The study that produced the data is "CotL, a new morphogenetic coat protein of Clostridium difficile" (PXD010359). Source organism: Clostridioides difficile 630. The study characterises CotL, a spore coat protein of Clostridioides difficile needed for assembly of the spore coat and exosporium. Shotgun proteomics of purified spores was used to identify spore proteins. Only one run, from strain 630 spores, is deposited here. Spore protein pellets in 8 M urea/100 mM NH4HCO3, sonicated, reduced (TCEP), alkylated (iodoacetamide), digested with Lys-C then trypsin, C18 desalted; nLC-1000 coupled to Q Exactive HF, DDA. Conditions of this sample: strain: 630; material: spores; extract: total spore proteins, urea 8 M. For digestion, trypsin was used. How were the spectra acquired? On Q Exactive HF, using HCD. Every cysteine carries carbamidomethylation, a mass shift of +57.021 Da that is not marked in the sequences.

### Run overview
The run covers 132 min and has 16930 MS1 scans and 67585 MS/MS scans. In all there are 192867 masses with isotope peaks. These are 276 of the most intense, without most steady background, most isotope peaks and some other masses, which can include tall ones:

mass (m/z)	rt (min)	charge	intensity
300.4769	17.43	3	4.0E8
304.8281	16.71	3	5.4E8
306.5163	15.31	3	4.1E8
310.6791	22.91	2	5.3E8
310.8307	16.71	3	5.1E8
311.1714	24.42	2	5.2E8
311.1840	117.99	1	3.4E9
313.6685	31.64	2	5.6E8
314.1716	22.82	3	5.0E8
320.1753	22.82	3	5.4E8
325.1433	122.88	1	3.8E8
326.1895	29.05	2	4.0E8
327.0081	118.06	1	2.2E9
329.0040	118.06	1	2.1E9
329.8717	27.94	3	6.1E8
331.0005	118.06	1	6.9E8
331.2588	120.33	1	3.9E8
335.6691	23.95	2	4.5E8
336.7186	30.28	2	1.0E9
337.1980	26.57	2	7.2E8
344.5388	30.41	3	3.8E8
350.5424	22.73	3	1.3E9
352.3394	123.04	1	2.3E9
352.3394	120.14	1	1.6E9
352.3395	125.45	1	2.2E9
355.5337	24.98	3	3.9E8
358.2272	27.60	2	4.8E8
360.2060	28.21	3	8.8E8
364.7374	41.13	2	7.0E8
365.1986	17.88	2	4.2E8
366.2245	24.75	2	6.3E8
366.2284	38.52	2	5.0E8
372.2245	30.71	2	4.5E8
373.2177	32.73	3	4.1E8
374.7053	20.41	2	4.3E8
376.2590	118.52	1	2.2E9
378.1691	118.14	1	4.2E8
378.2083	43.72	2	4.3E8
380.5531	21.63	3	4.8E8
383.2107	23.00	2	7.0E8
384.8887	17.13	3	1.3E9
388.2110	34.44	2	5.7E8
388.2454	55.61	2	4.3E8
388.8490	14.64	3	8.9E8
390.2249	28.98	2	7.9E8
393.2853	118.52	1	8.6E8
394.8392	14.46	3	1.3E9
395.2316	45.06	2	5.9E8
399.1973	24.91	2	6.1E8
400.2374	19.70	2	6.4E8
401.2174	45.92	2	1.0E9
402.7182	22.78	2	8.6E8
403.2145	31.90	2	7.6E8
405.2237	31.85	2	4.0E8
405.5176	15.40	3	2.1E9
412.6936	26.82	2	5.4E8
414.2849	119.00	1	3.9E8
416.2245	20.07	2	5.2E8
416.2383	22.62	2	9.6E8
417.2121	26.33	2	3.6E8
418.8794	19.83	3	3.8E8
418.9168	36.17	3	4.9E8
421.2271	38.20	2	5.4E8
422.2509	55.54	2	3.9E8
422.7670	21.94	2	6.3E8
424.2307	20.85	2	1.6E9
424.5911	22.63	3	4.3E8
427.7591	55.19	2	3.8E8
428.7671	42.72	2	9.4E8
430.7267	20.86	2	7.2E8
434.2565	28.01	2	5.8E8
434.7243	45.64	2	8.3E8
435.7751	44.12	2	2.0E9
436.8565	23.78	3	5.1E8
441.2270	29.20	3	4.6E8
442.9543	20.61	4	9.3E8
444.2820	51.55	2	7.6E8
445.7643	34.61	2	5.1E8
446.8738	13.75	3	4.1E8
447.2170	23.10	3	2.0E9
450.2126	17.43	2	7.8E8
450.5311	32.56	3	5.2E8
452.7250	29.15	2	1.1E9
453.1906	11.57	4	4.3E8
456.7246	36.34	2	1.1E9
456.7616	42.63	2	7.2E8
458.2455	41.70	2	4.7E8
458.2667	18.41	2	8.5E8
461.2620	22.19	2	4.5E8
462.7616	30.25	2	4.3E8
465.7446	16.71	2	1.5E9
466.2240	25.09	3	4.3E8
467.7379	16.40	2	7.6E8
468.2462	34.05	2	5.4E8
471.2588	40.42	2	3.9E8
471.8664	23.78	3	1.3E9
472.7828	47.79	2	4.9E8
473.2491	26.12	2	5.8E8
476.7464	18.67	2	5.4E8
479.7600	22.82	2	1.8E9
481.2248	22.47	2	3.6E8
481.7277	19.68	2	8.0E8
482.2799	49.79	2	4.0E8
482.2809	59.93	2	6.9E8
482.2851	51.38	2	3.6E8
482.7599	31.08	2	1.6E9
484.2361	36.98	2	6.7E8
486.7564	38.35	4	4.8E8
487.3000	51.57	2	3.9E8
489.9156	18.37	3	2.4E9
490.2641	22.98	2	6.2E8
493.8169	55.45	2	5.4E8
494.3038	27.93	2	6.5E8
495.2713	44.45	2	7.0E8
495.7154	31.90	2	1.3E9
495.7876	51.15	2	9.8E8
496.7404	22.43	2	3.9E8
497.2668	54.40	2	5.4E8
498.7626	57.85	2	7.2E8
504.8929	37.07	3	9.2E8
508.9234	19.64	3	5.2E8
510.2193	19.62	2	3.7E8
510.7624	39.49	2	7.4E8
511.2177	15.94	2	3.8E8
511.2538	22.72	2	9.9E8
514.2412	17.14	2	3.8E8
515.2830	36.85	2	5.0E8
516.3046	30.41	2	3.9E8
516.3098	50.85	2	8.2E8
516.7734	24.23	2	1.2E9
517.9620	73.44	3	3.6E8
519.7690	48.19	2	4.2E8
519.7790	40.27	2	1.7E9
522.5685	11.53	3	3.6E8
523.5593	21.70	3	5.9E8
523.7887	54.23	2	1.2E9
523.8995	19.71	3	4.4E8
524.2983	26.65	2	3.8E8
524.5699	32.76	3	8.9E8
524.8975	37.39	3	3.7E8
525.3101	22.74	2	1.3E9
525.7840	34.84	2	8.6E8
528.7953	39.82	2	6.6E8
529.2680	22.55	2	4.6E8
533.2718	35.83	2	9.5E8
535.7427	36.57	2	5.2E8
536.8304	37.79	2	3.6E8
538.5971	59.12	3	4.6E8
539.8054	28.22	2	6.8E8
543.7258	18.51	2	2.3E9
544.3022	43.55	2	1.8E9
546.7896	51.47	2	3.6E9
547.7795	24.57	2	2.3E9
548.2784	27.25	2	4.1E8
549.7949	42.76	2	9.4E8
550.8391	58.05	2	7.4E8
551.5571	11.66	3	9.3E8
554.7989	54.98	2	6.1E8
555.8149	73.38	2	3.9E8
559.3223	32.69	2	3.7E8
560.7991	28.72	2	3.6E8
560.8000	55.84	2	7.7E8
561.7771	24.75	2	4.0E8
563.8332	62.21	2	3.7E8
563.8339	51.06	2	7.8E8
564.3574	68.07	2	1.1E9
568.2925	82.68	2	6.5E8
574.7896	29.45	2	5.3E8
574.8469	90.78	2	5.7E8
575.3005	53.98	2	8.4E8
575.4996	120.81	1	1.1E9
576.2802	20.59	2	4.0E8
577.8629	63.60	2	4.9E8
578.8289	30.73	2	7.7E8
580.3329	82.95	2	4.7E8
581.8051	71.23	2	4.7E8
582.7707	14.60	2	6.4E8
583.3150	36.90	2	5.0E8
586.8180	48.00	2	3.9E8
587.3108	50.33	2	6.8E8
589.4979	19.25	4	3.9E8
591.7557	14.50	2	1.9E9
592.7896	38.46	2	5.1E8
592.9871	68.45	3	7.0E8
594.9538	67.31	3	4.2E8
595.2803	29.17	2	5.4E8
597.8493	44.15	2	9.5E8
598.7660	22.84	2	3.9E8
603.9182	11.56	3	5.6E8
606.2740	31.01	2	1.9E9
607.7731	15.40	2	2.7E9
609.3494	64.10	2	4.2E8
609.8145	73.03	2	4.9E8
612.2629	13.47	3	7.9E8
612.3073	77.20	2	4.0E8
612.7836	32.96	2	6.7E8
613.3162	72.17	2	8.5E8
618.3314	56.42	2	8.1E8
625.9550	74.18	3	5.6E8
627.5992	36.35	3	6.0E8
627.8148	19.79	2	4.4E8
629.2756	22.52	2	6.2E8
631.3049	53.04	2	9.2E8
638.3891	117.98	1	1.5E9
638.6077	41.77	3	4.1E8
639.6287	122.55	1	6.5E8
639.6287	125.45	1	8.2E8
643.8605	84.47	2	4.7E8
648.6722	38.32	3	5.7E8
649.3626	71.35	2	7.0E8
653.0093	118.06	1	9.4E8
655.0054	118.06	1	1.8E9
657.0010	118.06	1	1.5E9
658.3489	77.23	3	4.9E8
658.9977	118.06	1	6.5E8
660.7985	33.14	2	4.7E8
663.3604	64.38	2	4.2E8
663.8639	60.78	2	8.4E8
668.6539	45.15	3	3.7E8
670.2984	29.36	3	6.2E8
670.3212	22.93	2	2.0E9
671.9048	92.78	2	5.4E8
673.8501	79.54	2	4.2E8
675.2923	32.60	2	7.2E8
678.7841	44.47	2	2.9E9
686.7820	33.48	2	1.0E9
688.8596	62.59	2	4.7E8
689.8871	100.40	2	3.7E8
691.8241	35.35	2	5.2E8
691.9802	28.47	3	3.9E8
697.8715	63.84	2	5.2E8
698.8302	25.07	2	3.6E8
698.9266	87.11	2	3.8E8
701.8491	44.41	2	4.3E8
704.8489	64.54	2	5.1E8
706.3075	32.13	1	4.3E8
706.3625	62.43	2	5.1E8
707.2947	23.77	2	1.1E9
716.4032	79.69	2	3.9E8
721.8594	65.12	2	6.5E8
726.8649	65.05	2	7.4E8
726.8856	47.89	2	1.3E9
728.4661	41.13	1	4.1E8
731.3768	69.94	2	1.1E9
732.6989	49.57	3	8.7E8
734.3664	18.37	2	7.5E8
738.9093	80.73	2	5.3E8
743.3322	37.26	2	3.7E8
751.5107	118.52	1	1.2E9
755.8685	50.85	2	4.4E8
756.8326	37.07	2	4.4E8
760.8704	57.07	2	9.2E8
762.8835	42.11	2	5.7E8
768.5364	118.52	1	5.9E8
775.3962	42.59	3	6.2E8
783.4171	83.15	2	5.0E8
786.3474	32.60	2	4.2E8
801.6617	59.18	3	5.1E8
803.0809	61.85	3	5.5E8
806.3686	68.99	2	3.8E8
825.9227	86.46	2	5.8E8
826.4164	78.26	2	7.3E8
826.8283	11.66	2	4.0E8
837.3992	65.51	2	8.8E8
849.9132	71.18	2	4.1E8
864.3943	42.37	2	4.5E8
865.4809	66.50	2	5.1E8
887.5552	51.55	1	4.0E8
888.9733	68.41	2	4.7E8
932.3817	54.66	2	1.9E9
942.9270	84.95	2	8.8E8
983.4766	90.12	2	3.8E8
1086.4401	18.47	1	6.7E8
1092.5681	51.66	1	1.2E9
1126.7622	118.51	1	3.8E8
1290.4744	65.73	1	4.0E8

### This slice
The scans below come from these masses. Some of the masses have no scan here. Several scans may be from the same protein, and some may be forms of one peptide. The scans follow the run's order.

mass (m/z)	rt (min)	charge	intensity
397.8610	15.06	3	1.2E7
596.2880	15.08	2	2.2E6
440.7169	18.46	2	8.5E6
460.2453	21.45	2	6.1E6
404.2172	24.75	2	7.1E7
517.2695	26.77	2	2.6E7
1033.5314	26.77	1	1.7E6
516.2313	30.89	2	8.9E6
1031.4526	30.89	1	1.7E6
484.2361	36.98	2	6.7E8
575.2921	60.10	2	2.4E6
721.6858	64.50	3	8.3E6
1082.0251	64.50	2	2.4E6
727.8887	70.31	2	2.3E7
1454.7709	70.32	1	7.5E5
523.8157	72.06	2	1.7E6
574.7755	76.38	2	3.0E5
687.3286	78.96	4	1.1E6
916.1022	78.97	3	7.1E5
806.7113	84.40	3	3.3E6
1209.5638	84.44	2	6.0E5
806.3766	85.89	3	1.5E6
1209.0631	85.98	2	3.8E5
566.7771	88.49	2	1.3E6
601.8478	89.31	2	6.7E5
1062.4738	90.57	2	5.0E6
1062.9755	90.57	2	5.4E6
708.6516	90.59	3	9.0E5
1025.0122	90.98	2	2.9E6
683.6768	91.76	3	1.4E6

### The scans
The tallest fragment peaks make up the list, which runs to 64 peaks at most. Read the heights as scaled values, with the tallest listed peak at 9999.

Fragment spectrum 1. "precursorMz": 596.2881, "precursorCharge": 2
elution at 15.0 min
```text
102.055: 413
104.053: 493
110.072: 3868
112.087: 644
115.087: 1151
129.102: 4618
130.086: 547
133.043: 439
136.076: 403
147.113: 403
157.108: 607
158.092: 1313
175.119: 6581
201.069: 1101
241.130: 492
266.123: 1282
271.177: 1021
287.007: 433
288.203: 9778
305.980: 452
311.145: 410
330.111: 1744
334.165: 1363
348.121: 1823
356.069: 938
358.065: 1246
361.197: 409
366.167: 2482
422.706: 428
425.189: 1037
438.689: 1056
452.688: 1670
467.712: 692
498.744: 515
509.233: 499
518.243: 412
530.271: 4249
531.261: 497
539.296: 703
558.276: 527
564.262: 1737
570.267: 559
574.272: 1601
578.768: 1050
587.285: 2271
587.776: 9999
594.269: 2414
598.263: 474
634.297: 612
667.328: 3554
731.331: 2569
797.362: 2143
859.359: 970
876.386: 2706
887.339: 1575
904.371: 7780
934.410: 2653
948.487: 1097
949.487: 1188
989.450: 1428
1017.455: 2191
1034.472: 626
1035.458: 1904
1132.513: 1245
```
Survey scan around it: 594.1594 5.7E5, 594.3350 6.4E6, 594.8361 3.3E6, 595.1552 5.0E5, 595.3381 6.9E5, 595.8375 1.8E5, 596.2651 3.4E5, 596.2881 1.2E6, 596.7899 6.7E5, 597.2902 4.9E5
ID: RTHYCGELR
Reliability: 99%
Other possibilities: none in contention
Source protein: Aspartate--tRNA ligase (aspS, Q183H4)
Assigned peaks:
mz,ion
587.776,parent-NH3++
288.203,y2
904.371,b7
175.119,y1
110.072,immonium H
934.410,y7
587.285,parent-H2O++
1017.455,b8
797.362,y6
1035.458,y8
452.688,b7++
887.339,b7-NH3
158.092,y1-NH3
271.177,y2-NH3
467.712,y7++
112.087,immonium R-NH3
634.297,y5
157.108,y1-H2O
558.276,b4
509.233,b8++
241.130,b2-NH3
133.043,immonium C(cam)
102.055,immonium E
518.243,y8++
136.076,immonium Y

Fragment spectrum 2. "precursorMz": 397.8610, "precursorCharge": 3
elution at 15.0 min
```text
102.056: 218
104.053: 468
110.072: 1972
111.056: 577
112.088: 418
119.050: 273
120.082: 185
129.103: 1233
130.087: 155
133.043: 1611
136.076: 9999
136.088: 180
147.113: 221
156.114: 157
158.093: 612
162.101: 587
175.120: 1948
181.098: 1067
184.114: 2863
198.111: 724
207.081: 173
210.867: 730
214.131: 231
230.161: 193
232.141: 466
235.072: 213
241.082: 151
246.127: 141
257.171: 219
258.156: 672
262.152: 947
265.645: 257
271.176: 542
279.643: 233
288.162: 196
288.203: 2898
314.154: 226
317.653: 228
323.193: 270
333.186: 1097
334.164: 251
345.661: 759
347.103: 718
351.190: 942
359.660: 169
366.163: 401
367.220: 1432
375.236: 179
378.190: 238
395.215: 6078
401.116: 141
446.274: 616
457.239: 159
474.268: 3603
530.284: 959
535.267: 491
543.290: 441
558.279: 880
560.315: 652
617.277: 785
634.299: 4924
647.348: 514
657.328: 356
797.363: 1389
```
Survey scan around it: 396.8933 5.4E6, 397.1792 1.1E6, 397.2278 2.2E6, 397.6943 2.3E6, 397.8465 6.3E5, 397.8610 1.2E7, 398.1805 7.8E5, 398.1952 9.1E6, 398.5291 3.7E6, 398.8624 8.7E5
Same neutral mass as scan 1, in a different charge state and at about the same time. Recurring here: that scan's b4, y1, y2, y5 and y6.
ID: RTHYCGELR
Reliability: 99%
Other possibilities: none in contention
Source protein: Aspartate--tRNA ligase (aspS, Q183H4)
Assigned peaks:
mz,ion
136.076,immonium Y
395.215,b3
634.299,y5
474.268,y4
288.203,y2
110.072,immonium H
175.120,y1
133.043,immonium C(cam)
367.220,a3
797.363,y6
530.284,a4
558.279,b4
617.277,y5-NH3
198.111,b3++
347.103,int CGE
258.156,b2
158.093,y1-NH3
271.176,y2-NH3
112.088,immonium R-NH3
378.190,b3-NH3
279.643,b4++
317.653,y5++
102.056,immonium E
230.161,a2
359.660,b5++
457.239,y4-NH3

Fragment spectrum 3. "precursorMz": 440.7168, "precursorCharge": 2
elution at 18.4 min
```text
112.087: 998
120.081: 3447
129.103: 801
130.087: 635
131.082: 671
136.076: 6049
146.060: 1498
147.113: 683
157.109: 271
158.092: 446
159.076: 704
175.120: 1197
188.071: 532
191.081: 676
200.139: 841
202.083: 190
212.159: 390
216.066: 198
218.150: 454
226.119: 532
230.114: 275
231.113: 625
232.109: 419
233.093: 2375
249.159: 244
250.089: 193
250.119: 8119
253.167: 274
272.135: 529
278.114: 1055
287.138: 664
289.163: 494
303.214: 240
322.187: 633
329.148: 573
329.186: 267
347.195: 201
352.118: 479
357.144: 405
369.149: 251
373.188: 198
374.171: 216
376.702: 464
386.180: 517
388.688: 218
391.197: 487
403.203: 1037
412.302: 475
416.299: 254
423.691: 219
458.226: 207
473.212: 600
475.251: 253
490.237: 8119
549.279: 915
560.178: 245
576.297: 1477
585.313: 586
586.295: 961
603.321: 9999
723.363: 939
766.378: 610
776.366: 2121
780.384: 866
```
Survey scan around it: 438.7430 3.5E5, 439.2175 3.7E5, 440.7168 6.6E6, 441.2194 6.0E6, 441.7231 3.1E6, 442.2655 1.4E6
ID: NYLSNNR
Reliability: 99%
Other possibilities: none in contention
Source protein: Aspartate--tRNA ligase (aspS, Q183H4)
Assigned peaks:
mz,ion
603.321,y5
250.119,a2
490.237,y4
136.076,immonium Y
175.120,y1
278.114,b2
403.203,y3
112.087,immonium R-NH3
586.295,y5-NH3
766.378,y6
473.212,y4-NH3
585.313,y5-H2O
272.135,y2-NH3
386.180,y3-NH3
289.163,y2
391.197,b3
158.092,y1-NH3
157.109,y1-H2O
374.171,b3-NH3
373.188,b3-H2O
202.083,int SN

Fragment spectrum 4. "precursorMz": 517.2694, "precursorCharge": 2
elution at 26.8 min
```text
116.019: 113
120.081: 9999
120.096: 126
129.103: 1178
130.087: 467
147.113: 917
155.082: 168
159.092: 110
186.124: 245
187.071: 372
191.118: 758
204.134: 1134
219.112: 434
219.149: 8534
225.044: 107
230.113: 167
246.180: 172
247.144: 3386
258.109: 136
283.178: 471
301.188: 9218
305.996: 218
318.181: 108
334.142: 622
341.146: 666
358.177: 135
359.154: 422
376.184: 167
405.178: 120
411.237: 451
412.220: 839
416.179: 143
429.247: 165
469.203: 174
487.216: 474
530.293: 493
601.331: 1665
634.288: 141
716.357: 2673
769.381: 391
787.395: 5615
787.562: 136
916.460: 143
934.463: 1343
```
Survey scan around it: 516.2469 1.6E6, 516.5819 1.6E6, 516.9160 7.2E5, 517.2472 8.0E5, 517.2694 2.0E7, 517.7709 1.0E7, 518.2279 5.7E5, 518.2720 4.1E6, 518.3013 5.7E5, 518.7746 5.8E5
ID: VFADATQPGK
Reliability: 99%
Other possibilities: none in contention
Source protein: Aspartate--tRNA ligase (aspS, Q183H4)
Assigned peaks:
mz,ion
120.081,immonium F
301.188,y3
219.149,a2
787.395,y8
247.144,b2
716.357,y7
601.331,y6
934.463,y9
129.103,y1-H2O
204.134,y2
147.113,y1
412.220,y4-NH3
191.118,int FA-CO
334.142,int FAD
530.293,y5
283.178,y3-H2O
130.087,y1-NH3
411.237,y4-H2O
219.112,int FA
359.154,int ADAT
769.381,y8-H2O
187.071,int AD
186.124,y2-H2O
155.082,int PG
230.113,int TQ
429.247,y4
916.460,y9-H2O
416.179,int DATQ
258.109,int ADA
405.178,int FADA
318.181,b3

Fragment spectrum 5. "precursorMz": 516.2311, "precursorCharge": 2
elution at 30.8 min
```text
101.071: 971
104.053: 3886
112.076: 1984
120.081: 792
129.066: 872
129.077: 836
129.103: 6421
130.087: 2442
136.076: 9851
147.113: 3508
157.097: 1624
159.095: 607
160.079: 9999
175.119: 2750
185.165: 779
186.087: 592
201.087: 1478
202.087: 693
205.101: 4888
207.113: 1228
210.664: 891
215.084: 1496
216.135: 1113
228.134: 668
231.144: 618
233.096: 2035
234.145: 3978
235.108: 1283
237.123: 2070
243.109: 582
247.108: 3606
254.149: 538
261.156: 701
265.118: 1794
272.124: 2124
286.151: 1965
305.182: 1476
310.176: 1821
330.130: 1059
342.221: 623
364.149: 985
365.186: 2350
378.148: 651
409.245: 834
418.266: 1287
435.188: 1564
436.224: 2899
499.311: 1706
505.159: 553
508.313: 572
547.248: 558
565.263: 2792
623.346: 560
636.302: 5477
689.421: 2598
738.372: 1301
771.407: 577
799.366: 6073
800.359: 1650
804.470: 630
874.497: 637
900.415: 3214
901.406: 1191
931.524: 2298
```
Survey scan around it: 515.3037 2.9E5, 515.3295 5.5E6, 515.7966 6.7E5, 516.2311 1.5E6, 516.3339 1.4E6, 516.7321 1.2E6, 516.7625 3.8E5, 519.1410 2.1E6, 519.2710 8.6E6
ID: MTYAEAMSK
Reliability: 99%
Other possibilities: none in contention
Source protein: Aspartate--tRNA ligase (aspS, Q183H4)
Assigned peaks:
mz,ion
136.076,immonium Y
129.103,y1-H2O
799.366,y7
636.302,y6
205.101,a2
234.145,y2
104.053,immonium M
247.108,int TY-H2O
147.113,y1
900.415,y8
436.224,y4
565.263,y5
130.087,y1-NH3
365.186,y3
272.124,int AEA
237.123,int TY-CO
233.096,b2
265.118,int TY
435.188,int YAEA
215.084,b2-H2O
201.087,int AE
235.108,int YA
207.113,int YA-CO
216.135,y2-H2O
364.149,int YAE
378.148,b3-H2O

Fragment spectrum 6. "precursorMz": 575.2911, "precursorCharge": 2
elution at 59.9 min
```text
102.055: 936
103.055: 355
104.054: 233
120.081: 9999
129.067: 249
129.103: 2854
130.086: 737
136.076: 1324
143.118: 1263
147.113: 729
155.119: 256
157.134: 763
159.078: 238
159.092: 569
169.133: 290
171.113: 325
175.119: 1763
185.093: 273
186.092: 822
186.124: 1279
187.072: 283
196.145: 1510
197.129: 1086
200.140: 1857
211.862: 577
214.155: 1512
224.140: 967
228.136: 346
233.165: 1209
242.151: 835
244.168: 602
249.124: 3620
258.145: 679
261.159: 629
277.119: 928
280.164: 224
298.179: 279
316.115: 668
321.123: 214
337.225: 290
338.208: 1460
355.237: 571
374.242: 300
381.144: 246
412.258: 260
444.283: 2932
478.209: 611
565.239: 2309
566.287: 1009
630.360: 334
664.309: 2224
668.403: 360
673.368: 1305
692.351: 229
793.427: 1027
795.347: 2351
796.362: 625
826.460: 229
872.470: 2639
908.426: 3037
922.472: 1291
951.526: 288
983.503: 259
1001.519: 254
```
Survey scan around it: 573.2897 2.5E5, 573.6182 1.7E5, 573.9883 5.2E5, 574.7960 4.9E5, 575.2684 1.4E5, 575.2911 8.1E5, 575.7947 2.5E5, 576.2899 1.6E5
ID: QLLMVSGMDR
Reliability: 99%
Other possibilities: none in contention
Source protein: Aspartate--tRNA ligase (aspS, Q183H4)
Assigned peaks:
mz,ion
908.426,y8
795.347,y7
565.239,y5
664.309,y6
175.119,y1
214.155,a2
338.208,b3-NH3
566.287,parent-H2O++
224.140,b2-H2O
242.151,b2
478.209,y4
355.237,b3
337.225,b3-H2O
104.054,immonium M

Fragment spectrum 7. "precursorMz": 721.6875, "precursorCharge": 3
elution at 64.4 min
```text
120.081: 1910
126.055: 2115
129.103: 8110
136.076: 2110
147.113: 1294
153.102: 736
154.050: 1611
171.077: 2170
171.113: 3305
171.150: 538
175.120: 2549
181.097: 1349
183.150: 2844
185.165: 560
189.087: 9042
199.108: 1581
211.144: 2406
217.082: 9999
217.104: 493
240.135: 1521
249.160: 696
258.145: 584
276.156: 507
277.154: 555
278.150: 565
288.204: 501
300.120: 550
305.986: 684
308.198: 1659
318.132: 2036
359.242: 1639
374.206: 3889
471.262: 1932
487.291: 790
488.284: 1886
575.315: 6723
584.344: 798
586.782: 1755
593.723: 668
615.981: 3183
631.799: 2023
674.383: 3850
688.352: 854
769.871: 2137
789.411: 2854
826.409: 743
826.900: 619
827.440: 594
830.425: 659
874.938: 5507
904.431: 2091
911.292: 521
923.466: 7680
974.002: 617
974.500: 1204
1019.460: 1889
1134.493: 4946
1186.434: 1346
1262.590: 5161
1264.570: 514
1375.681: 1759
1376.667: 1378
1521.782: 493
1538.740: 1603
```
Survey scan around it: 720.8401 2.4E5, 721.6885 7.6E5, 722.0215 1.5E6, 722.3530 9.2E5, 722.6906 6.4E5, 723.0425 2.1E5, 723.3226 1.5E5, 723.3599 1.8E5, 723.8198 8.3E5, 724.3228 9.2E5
ID: SETPPIYIKDDDDVSEALR
Reliability: 99%
Other possibilities: none in contention
Source protein: Aspartate--tRNA ligase (aspS, Q183H4)
Assigned peaks:
mz,ion
217.082,b2
189.087,a2
923.466,y16++
575.315,y5
874.938,y15++
1262.590,y11
1134.493,y10
374.206,int PIY
674.383,y6
171.113,int TP-CO
615.981,y16+++
789.411,y7
183.150,int PI-CO
175.120,y1
211.144,int PI
769.871,y13++
136.076,immonium Y
904.431,y8
318.132,b3
631.799,y11++
471.262,y4-NH3
1019.460,y9
488.284,y4
1375.681,y12
308.198,int PPI
359.242,y3
1538.740,y13
199.108,int TP
181.097,int TP-H2O
974.500,y17++ M+1
584.344,int PPIYI
487.291,int PIYI
826.409,y14++
249.160,int IY-CO
974.002,y17++
277.154,int IY
300.120,b3-H2O
288.204,y2

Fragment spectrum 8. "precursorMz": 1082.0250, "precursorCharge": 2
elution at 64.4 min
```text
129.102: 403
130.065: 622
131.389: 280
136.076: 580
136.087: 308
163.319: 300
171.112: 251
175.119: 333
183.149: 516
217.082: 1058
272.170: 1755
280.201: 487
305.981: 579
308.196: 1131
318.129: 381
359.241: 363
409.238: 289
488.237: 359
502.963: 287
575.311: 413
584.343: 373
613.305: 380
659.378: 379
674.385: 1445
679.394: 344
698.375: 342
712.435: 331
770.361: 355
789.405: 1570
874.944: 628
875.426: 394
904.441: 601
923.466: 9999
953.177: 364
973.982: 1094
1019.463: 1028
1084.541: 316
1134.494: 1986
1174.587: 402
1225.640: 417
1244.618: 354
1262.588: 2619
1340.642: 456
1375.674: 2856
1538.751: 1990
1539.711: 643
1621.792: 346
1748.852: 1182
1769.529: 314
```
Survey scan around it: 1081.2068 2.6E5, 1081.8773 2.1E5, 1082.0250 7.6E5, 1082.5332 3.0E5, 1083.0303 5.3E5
The same neutral mass as scan 7, in a different charge state and at about the same time. Recurring here: scan 7's y9, y10, y11, y12, y13, y15++, y16++ and y17++.
ID: SETPPIYIKDDDDVSEALR
Reliability: 99%
Other possibilities: none in contention
Source protein: Aspartate--tRNA ligase (aspS, Q183H4)
Assigned peaks:
mz,ion
923.466,y16++
1375.674,y12
1262.588,y11
1538.751,y13
1134.494,y10
789.405,y7
674.385,y6
1748.852,y15
308.196,int PPI
973.982,y17++
217.082,b2
1019.463,y9
874.944,y15++
904.441,y8
136.076,immonium Y
575.311,y5
318.129,b3
584.343,int PPIYI
359.241,y3
770.361,b7-H2O
175.119,y1

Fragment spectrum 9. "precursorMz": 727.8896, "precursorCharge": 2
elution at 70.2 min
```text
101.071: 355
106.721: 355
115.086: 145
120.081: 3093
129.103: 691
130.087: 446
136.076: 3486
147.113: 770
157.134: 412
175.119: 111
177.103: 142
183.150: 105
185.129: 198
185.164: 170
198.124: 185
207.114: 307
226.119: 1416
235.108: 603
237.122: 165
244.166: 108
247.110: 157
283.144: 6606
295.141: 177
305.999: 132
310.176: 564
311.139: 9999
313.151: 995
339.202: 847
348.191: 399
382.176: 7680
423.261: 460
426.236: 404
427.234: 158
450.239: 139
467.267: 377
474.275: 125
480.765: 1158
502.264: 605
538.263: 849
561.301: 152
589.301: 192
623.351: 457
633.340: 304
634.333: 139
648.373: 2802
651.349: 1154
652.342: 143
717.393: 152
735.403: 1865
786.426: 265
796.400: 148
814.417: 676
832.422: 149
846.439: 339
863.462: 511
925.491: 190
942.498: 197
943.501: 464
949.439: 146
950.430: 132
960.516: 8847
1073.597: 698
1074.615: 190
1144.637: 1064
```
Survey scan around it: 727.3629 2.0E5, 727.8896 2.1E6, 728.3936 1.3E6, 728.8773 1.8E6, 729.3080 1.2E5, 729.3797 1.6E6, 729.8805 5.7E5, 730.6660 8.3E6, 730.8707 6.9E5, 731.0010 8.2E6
ID: FYALPQSPQLYK
Reliability: 99%
Other possibilities: none in contention
Source protein: Aspartate--tRNA ligase (aspS, Q183H4)
Assigned peaks:
mz,ion
311.139,b2
960.516,y8
382.176,b3
283.144,a2
136.076,immonium Y
120.081,immonium F
648.373,y5
735.403,y6
226.119,int PQ
480.765,y8++
651.349,int PQSPQL
1144.637,y10
313.151,int PQS
538.263,int PQSPQ
339.202,int LPQ
147.113,y1
1073.597,y9
129.103,y1-H2O
502.264,int PQLY
235.108,int YA
310.176,y2
863.462,y7
423.261,y3
130.087,y1-NH3
157.134,int AL-CO
426.236,int LPQS
348.191,int YAL
101.071,immonium Q
846.439,y7-NH3
207.114,int YA-CO
185.129,int AL
942.498,y8-H2O
198.124,int PQ-CO
295.141,int PQS-H2O
717.393,y6-H2O

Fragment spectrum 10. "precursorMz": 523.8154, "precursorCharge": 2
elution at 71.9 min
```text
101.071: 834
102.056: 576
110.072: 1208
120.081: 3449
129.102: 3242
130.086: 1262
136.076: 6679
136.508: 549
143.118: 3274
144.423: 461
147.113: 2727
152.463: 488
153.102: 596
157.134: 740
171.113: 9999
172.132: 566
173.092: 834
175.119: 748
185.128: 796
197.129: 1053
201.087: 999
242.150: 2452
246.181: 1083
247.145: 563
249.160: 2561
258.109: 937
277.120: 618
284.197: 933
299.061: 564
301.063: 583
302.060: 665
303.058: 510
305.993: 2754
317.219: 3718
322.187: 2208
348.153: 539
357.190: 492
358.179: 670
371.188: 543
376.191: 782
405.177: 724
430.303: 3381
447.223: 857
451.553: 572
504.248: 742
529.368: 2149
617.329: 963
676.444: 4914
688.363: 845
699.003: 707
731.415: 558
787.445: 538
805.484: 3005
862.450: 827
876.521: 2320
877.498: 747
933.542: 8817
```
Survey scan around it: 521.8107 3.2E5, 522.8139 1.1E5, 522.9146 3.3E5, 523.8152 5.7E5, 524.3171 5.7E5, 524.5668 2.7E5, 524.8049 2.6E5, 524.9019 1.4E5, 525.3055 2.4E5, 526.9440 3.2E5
ID: LGAEFVIAVK
Reliability: 99%
Other possibilities: none in contention
Source protein: Aspartate--tRNA ligase (aspS, Q183H4)
Assigned peaks:
mz,ion
171.113,b2
933.542,y9
676.444,y6
317.219,y3
120.081,immonium F
430.303,y4
143.118,a2
129.102,y1-H2O
805.484,y7
147.113,y1
242.150,b3
876.521,y8
529.368,y5
130.086,y1-NH3
246.181,y2
201.087,int AE
617.329,b6
258.109,int GAE
284.197,int VIA
447.223,int AEFV
173.092,int AE-CO
185.128,int IA
157.134,int IA-CO
405.177,int GAEF
277.120,int EF
153.102,b2-H2O
102.056,immonium E
247.145,int FV
348.153,int AEF

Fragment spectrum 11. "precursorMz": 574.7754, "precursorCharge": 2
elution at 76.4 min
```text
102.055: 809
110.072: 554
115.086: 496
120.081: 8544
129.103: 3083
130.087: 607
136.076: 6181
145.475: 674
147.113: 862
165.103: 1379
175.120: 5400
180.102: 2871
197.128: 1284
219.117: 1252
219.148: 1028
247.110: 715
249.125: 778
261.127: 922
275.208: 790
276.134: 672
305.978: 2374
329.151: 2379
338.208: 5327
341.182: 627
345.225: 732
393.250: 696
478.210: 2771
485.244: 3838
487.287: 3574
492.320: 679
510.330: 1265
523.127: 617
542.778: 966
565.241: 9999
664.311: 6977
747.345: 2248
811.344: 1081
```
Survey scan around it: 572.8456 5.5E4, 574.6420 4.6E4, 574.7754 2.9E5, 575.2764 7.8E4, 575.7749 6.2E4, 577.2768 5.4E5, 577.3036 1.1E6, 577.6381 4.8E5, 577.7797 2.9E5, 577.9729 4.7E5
Against scan 6, this peptide measures about 1.03 Da lighter. Shared peaks include that scan's y1, y4, y5 and y6.
ID: (pyro)-QLLM(ox)VSGMDR
Reliability: 99%
Other possibilities: none in contention
Source protein: Aspartate--tRNA ligase (aspS, Q183H4)
Assigned peaks:
mz,ion
565.241,y5
664.311,y6
175.120,y1
338.208,b3
485.244,b4
478.210,y4
747.345,y7-CH4SO
197.128,a2
219.117,int M(ox)V-CO
811.344,y7
542.778,parent-CH4SO++
261.127,int LM(ox)
247.110,int M(ox)V

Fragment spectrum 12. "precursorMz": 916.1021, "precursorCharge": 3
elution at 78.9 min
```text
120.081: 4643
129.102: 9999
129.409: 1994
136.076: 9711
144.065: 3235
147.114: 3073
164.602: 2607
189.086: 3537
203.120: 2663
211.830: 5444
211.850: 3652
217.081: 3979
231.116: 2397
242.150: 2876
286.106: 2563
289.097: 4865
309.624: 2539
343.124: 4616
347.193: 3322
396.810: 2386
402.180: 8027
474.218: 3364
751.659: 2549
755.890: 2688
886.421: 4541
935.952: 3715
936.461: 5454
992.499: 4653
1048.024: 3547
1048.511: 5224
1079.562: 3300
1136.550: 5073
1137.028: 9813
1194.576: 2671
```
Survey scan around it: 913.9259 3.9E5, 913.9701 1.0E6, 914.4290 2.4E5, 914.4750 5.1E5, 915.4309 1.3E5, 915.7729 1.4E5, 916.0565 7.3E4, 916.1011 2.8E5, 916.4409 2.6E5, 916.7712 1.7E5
ID: DTSGLCQIVFDTDVDKEAFEKAEK isolated at M+1
Reliability: 90%
Other possibilities: none in contention
Source protein: Aspartate--tRNA ligase (aspS, Q183H4)
Assigned peaks:
mz,ion
129.102,y1-H2O
402.180,int LCQ
936.461,y16++ M+1
1136.550,y19++
992.499,y17++
120.081,immonium F
343.124,b4-H2O
886.421,y15++
217.081,b2
935.952,y16++
1048.024,y18-NH3++
189.086,a2
474.218,b5
347.193,y3
1079.562,y9
147.114,y1
286.106,b3-H2O

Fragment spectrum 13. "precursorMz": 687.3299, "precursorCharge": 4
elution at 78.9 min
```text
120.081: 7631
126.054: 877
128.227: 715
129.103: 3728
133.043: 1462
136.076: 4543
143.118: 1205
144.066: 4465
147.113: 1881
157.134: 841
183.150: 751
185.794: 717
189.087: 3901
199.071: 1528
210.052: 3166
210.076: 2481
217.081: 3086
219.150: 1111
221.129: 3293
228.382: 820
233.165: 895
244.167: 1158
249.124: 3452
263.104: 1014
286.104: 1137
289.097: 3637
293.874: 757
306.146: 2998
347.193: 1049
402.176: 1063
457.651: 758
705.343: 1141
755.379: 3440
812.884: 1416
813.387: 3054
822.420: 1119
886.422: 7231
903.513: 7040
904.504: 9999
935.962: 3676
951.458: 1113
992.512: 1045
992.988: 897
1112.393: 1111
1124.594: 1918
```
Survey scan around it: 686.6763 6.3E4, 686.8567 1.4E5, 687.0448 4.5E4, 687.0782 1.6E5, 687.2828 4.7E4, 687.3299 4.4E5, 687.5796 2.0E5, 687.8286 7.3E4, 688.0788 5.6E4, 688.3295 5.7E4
ID: DTSGLCQIVFDTDVDKEAFEKAEK isolated at M+1
Reliability: 90%
Other possibilities: none in contention
Source protein: Aspartate--tRNA ligase (aspS, Q183H4)
Assigned peaks:
mz,ion
120.081,immonium F
886.422,y15++
189.087,a2
129.103,y1-H2O
935.962,y16++
755.379,y13++
217.081,b2
813.387,y14++ M+1
147.113,y1
199.071,b2-H2O
133.043,immonium C(cam)
812.884,y14++
286.104,b3-H2O
822.420,y7
347.193,y3
992.512,y17++

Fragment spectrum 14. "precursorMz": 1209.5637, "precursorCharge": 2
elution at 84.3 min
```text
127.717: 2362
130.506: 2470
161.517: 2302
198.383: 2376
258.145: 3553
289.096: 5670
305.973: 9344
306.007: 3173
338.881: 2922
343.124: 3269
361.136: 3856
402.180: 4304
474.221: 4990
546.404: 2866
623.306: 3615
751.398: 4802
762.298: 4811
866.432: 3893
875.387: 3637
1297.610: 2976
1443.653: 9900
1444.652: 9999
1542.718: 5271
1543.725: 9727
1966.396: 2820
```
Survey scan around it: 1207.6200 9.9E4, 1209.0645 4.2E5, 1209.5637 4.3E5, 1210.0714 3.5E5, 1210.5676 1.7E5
ID: DTSGLCQIVFDTDVDKEAFEK isolated at M+1
Reliability: 90%
Other possibilities: none in contention
Source protein: Aspartate--tRNA ligase (aspS, Q183H4)
Assigned peaks:
mz,ion
1444.652,y12 M+1
1443.653,y12
1543.725,y13 M+1
289.096,int CQ
1542.718,y13
474.221,b5
762.298,b7
751.398,y6
402.180,int LCQ
866.432,y7
361.136,b4
875.387,b8
623.306,y5
258.145,y2-H2O
343.124,b4-H2O

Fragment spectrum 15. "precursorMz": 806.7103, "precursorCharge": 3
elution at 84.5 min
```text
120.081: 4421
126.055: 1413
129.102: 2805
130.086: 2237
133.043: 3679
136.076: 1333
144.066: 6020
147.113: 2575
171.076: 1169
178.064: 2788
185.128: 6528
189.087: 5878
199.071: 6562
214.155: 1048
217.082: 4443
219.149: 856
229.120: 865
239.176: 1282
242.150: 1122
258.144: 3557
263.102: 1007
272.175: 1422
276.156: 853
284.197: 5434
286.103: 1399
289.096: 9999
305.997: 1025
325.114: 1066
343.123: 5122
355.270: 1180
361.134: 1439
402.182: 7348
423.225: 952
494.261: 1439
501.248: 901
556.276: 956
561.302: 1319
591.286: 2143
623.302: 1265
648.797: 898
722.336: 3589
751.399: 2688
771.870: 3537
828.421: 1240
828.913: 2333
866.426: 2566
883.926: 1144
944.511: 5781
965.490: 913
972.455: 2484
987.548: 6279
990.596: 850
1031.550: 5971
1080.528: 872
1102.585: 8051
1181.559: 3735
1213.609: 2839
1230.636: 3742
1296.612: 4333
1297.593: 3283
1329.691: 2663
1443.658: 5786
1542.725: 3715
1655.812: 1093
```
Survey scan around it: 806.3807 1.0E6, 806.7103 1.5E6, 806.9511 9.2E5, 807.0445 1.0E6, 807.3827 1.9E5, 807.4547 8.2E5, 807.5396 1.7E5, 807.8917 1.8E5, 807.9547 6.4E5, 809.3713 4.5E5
ID: DTSGLCQIVFDTDVDKEAFEK isolated at M+1
Reliability: 99%
Other possibilities: none in contention
Source protein: Aspartate--tRNA ligase (aspS, Q183H4)
Assigned peaks:
mz,ion
289.096,int CQ
402.182,int LCQ
199.071,b2-H2O
189.087,a2
1443.658,y12
343.123,b4-H2O
217.082,b2
120.081,immonium F
1181.559,y10
1542.725,y13
133.043,immonium C(cam)
722.336,y12++
258.144,y2-H2O
771.870,y13++
129.102,y1-H2O
751.399,y6
147.113,y1
866.426,y7
972.455,y16++
130.086,y1-NH3
591.286,y10++
361.134,b4
494.261,y4
286.103,b3-H2O
623.302,y5
828.421,y14++
883.926,y15-NH3++
242.150,int QI
1655.812,y14
214.155,int QI-CO
263.102,int FD
423.225,y3
965.490,y8
501.248,int CQIV
648.797,y11++
1080.528,y9
276.156,y2

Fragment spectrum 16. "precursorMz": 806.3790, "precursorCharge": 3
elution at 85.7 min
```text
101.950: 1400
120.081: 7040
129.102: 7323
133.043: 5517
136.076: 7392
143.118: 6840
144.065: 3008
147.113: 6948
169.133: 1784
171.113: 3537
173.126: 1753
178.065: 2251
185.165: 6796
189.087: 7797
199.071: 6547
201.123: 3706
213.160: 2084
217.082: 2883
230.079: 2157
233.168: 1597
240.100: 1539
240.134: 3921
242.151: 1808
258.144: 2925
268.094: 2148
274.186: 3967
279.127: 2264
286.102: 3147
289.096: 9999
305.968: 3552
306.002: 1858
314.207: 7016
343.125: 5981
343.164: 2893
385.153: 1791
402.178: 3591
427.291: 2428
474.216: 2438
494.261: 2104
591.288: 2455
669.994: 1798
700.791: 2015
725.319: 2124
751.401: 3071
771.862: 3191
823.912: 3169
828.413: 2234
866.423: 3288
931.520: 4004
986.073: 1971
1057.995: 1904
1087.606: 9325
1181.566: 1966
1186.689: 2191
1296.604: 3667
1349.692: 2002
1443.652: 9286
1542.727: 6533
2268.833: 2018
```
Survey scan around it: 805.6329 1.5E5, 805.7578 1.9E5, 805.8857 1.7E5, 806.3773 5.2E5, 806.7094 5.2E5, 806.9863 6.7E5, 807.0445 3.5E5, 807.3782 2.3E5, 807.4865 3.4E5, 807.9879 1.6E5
ID: DTSGLCQIVFDTDVDKEAFEK
Reliability: 99%
Other possibilities: none in contention
Source protein: Aspartate--tRNA ligase (aspS, Q183H4)
Assigned peaks:
mz,ion
1443.652,y12
189.087,a2
129.102,y1-H2O
120.081,immonium F
147.113,y1
199.071,b2-H2O
1542.727,y13
343.125,b4-H2O
133.043,immonium C(cam)
1296.604,y11
402.178,int LCQ
866.423,y7
771.862,y13++
286.102,b3-H2O
751.401,y6
258.144,y2-H2O
217.082,b2
591.288,y10++
474.216,b5
828.413,y14++
494.261,y4
1181.566,y10
Further peaks fit a co-eluting peptide: SILLVGVGGQGTILASK [z=2] - b2 201.123, b3 314.207, b4 427.291, y10 931.520, y12 1087.606

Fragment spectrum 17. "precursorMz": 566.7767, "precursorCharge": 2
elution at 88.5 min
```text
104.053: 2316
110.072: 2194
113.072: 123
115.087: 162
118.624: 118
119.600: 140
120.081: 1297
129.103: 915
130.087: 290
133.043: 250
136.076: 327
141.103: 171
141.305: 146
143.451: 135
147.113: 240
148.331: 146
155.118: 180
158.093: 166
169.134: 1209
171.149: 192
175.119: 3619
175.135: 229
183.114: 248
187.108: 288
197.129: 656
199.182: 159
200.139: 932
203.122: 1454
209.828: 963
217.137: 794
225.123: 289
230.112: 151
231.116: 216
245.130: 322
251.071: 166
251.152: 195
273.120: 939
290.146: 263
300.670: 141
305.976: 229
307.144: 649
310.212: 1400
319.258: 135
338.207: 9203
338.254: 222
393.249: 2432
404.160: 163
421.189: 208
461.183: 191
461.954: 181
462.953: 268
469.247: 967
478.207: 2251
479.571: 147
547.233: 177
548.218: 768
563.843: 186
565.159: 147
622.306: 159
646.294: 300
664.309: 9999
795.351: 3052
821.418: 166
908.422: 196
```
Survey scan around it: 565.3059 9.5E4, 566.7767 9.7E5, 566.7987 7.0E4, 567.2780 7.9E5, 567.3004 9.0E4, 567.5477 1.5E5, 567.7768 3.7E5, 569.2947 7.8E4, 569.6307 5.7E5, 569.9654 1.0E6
Compared with scan 11, this peptide measures about 16.00 Da lighter. Recurring here: that scan's b3, y1, y4 and y6. Shifted by that mass: scan 11's b4 to 469.247, y7 to 795.351.
ID: (pyro)-QLLMVSGMDR
Reliability: 99%
Other possibilities: none in contention
Source protein: Aspartate--tRNA ligase (aspS, Q183H4)
Assigned peaks:
mz,ion
664.309,y6
338.207,b3
175.119,y1
795.351,y7
104.053,immonium M
478.207,y4
203.122,int MV-CO
310.212,a3
469.247,b4
273.120,y2-NH3
217.137,int LM-CO
548.218,y5-NH3
197.129,a2
245.130,int LM
646.294,y6-H2O
225.123,b2
187.108,int VS
290.146,y2
231.116,int MV
421.189,y3
461.183,y4-NH3
547.233,y5-H2O
158.093,y1-NH3
404.160,y3-NH3

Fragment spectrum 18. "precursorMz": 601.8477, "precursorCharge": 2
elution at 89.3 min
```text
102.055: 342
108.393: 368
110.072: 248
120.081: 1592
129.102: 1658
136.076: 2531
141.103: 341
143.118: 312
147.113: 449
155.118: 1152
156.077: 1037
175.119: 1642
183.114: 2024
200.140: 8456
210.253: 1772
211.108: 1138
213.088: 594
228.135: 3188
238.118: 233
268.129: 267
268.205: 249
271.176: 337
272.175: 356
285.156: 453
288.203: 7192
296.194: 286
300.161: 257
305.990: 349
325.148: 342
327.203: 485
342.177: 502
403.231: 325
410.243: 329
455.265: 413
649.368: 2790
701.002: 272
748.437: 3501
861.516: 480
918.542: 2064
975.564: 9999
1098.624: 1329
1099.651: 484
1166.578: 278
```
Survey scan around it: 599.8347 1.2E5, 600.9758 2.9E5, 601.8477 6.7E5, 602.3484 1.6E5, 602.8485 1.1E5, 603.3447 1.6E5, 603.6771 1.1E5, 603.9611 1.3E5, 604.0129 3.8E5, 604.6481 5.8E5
ID: NLGGLVFVDLR
Reliability: 99%
Other possibilities: none in contention
Source protein: Aspartate--tRNA ligase (aspS, Q183H4)
Assigned peaks:
mz,ion
975.564,y9
200.140,a2
288.203,y2
748.437,y6
228.135,b2
649.368,y5
918.542,y8
175.119,y1
120.081,immonium F
211.108,b2-NH3
342.177,b4
327.203,int GGLV
861.516,y7
285.156,b3
455.265,b5
325.148,b4-NH3
271.176,y2-NH3
403.231,y3
268.129,b3-NH3

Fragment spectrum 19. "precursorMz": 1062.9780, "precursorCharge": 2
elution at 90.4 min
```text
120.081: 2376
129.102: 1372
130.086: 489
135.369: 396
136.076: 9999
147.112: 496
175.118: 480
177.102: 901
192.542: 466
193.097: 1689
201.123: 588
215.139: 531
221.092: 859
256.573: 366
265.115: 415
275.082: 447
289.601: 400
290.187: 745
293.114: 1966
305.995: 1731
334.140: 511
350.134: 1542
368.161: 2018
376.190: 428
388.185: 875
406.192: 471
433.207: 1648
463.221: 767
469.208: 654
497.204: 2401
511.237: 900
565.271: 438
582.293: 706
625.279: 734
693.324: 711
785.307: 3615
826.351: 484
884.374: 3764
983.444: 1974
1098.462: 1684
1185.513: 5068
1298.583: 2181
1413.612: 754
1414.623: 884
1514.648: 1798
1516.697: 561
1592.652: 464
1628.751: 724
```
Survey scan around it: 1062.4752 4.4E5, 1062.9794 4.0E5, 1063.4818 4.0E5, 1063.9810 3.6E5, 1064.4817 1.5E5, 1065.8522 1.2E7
ID: FGYELTDISDVVCNCGFK isolated at M+1
Reliability: 99%
Other possibilities: none in contention
Source protein: Aspartate--tRNA ligase (aspS, Q183H4)
Assigned peaks:
mz,ion
136.076,immonium Y
1185.513,y10
884.374,y7
785.307,y6
497.204,b4
120.081,immonium F
1298.583,y11
368.161,b3
983.444,y8
293.114,int YE
1514.648,y13
193.097,int GY-CO
1098.462,y9
350.134,int GYE
129.102,y1-H2O
177.102,a2
511.237,y4
1414.623,y12 M+1
221.092,int GY
463.221,int GYEL
1413.612,y12
625.279,y5
693.324,b6-H2O
469.208,a4
201.123,int IS
215.139,int LT
147.112,y1
130.086,y1-NH3
826.351,b7
275.082,int CN

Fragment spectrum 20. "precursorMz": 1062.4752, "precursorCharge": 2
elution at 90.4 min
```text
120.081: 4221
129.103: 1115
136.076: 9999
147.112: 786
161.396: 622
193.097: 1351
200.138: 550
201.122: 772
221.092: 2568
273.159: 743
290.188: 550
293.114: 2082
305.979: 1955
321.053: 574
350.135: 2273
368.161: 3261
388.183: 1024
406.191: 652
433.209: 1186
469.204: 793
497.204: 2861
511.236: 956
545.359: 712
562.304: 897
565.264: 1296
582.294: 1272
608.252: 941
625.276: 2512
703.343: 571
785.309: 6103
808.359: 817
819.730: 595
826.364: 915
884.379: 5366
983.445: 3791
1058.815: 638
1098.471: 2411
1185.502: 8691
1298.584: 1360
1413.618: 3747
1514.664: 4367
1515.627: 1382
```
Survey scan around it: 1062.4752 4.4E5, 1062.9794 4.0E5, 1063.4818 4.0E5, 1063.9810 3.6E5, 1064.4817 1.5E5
ID: FGYELTDISDVVCNCGFK
Reliability: 99%
Other possibilities: none in contention
Source protein: Aspartate--tRNA ligase (aspS, Q183H4)
Assigned peaks:
mz,ion
136.076,immonium Y
1185.502,y10
785.309,y6
884.379,y7
1514.664,y13
120.081,immonium F
983.445,y8
1413.618,y12
368.161,b3
497.204,b4
221.092,int GY
625.276,y5
1098.471,y9
350.135,int GYE
293.114,int YE
1298.584,y11
193.097,int GY-CO
129.103,y1-H2O
511.236,y4
608.252,y5-NH3
826.364,b7
808.359,b7-H2O
147.112,y1
201.122,int IS

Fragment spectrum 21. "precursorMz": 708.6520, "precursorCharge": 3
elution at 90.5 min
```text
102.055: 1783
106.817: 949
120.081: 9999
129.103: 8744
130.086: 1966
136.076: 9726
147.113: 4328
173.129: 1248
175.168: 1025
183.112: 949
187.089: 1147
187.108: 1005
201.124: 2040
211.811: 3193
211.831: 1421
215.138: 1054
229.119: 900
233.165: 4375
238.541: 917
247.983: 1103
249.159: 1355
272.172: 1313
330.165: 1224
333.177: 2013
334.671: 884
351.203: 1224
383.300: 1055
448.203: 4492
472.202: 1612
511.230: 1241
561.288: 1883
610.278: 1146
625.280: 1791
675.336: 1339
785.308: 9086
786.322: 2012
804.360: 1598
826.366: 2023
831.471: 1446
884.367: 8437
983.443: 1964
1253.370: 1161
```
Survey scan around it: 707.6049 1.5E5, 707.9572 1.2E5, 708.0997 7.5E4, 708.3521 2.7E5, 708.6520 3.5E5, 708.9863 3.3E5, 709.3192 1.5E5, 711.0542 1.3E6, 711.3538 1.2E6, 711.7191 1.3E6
The same neutral mass as scan 20, in a different charge state and at about the same time. Shared peaks include scan 20's b7, y1, y4, y5, y6, y7 and y8.
ID: FGYELTDISDVVCNCGFK
Reliability: 99%
Other possibilities: none in contention
Source protein: Aspartate--tRNA ligase (aspS, Q183H4)
Assigned peaks:
mz,ion
120.081,immonium F
136.076,immonium Y
785.308,y6
129.103,y1-H2O
884.367,y7
147.113,y1
201.124,int IS
826.366,b7
130.086,y1-NH3
983.443,y8
625.280,y5
102.055,immonium E
173.129,int IS-CO
511.230,y4
351.203,y3
330.165,int LTD
187.089,b2-H2O
610.278,b5
215.138,int LT
183.112,int IS-H2O
229.119,int DI

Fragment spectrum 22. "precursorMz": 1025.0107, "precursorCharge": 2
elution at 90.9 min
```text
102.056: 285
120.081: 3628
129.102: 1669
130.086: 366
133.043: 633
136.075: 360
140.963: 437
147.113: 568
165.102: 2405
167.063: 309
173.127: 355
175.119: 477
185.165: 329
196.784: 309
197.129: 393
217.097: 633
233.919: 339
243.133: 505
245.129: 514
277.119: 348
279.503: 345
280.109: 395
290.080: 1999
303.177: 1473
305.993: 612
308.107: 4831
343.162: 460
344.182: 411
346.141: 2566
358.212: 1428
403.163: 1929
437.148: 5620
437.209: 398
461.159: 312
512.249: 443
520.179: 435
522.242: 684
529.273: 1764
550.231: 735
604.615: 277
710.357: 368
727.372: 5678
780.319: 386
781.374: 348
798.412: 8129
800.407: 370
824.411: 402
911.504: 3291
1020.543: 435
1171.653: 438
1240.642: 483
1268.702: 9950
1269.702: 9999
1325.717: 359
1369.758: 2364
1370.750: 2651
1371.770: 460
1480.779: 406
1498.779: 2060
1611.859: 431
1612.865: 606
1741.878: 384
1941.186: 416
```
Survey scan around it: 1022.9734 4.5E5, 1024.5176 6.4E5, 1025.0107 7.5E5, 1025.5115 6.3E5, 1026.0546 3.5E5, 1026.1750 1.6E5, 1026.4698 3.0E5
ID: FCEIETPFLIAPTPEGAR isolated at M+1
Reliability: 99%
Other possibilities: none in contention
Source protein: Aspartate--tRNA ligase (aspS, Q183H4)
Assigned peaks:
mz,ion
1269.702,y12 M+1
1268.702,y12
798.412,y8
727.372,y7
437.148,b3
308.107,b2
120.081,immonium F
911.504,y9
1370.750,y13 M+1
1369.758,y13
1498.779,y14
290.080,int CE
403.163,int CEI
529.273,y5
303.177,y3
358.212,int PFL
550.231,b4
522.242,a4
133.043,immonium C(cam)
1612.865,y15 M+1
245.129,int PF
243.133,int EI
175.119,y1
512.249,y5-NH3
1171.653,y11
1611.859,y15
344.182,int IET
1480.779,y14-H2O
280.109,a2
780.319,b6
710.357,y7-NH3
781.374,y8-NH3
102.056,immonium E

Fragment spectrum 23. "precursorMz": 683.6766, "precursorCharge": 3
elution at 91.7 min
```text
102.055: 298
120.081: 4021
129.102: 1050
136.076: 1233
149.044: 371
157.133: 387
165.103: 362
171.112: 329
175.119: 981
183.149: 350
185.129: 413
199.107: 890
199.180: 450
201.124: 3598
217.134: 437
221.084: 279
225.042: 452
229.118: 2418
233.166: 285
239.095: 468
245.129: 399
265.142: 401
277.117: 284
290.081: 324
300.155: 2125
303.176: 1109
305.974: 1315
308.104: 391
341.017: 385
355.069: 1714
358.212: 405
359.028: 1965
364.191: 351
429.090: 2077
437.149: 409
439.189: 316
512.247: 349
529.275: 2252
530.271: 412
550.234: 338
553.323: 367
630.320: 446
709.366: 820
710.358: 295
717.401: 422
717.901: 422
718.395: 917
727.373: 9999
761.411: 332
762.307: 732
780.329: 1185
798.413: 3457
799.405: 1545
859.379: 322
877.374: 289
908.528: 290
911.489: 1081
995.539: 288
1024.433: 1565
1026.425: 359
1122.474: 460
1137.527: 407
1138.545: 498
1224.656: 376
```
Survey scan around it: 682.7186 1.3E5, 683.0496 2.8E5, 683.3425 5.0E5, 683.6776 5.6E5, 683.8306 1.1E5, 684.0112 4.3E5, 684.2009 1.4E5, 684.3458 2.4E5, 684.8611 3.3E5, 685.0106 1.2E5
ID: FCEIETPFLIAPTPEGAR isolated at M+1
Reliability: 99%
Other possibilities: none in contention
Source protein: Aspartate--tRNA ligase (aspS, Q183H4)
Assigned peaks:
mz,ion
727.373,y7
120.081,immonium F
798.413,y8
529.275,y5
1024.433,b8
780.329,b6
303.176,y3
911.489,y9
175.119,y1
199.107,int TP
709.366,y7-H2O
762.307,b6-H2O
630.320,y6
217.134,int PF-CO
185.129,int IA
437.149,b3
1137.527,b9
358.212,int PFL
265.142,y5++
245.129,int PF
308.104,b2
157.133,int IA-CO
364.191,y7++
512.247,y5-NH3
550.234,b4
171.112,int TP-CO
290.081,int CE
859.379,b7-H2O
102.055,immonium E
710.358,y7-NH3
877.374,b7

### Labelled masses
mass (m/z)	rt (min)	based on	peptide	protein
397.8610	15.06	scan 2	RTHYCGELR	aspS
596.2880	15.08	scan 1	RTHYCGELR	aspS
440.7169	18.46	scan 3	NYLSNNR	aspS
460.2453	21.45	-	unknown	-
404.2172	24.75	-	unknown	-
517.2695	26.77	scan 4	VFADATQPGK	aspS
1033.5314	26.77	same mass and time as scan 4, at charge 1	VFADATQPGK	aspS
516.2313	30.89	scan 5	MTYAEAMSK	aspS
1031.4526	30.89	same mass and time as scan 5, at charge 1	MTYAEAMSK	aspS
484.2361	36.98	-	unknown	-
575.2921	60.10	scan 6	QLLMVSGMDR	aspS
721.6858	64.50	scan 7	SETPPIYIKDDDDVSEALR	aspS
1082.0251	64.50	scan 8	SETPPIYIKDDDDVSEALR	aspS
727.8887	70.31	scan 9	FYALPQSPQLYK	aspS
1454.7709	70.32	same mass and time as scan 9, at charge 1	FYALPQSPQLYK	aspS
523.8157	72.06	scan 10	LGAEFVIAVK	aspS
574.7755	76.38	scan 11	(pyro)-QLLM(ox)VSGMDR	aspS
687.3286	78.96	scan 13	DTSGLCQIVFDTDVDKEAFEKAEK isolated at M+1	aspS
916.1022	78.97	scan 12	DTSGLCQIVFDTDVDKEAFEKAEK isolated at M+1	aspS
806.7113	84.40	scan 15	DTSGLCQIVFDTDVDKEAFEK isolated at M+1	aspS
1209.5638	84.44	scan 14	DTSGLCQIVFDTDVDKEAFEK isolated at M+1	aspS
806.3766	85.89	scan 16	DTSGLCQIVFDTDVDKEAFEK	aspS
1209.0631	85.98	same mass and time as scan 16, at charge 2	DTSGLCQIVFDTDVDKEAFEK	aspS
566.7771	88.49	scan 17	(pyro)-QLLMVSGMDR	aspS
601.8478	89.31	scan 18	NLGGLVFVDLR	aspS
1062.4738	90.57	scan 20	FGYELTDISDVVCNCGFK	aspS
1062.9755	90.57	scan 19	FGYELTDISDVVCNCGFK isolated at M+1	aspS
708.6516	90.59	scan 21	FGYELTDISDVVCNCGFK	aspS
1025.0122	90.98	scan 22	FCEIETPFLIAPTPEGAR isolated at M+1	aspS
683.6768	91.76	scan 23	FCEIETPFLIAPTPEGAR isolated at M+1	aspS

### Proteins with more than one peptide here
- Scans 1, 2, 3, 4, 5, 6, 7, 8, 9, 10, 11, 12, 13, 14, 15, 16, 17, 18, 19, 20, 21, 22 and 23: 13 peptides of Aspartate--tRNA ligase (aspS, Q183H4). These scans cover residues 9-17, 36-80, 111-129, 158-182, 195-216, 279-287 and 297-324 of its 595 residues.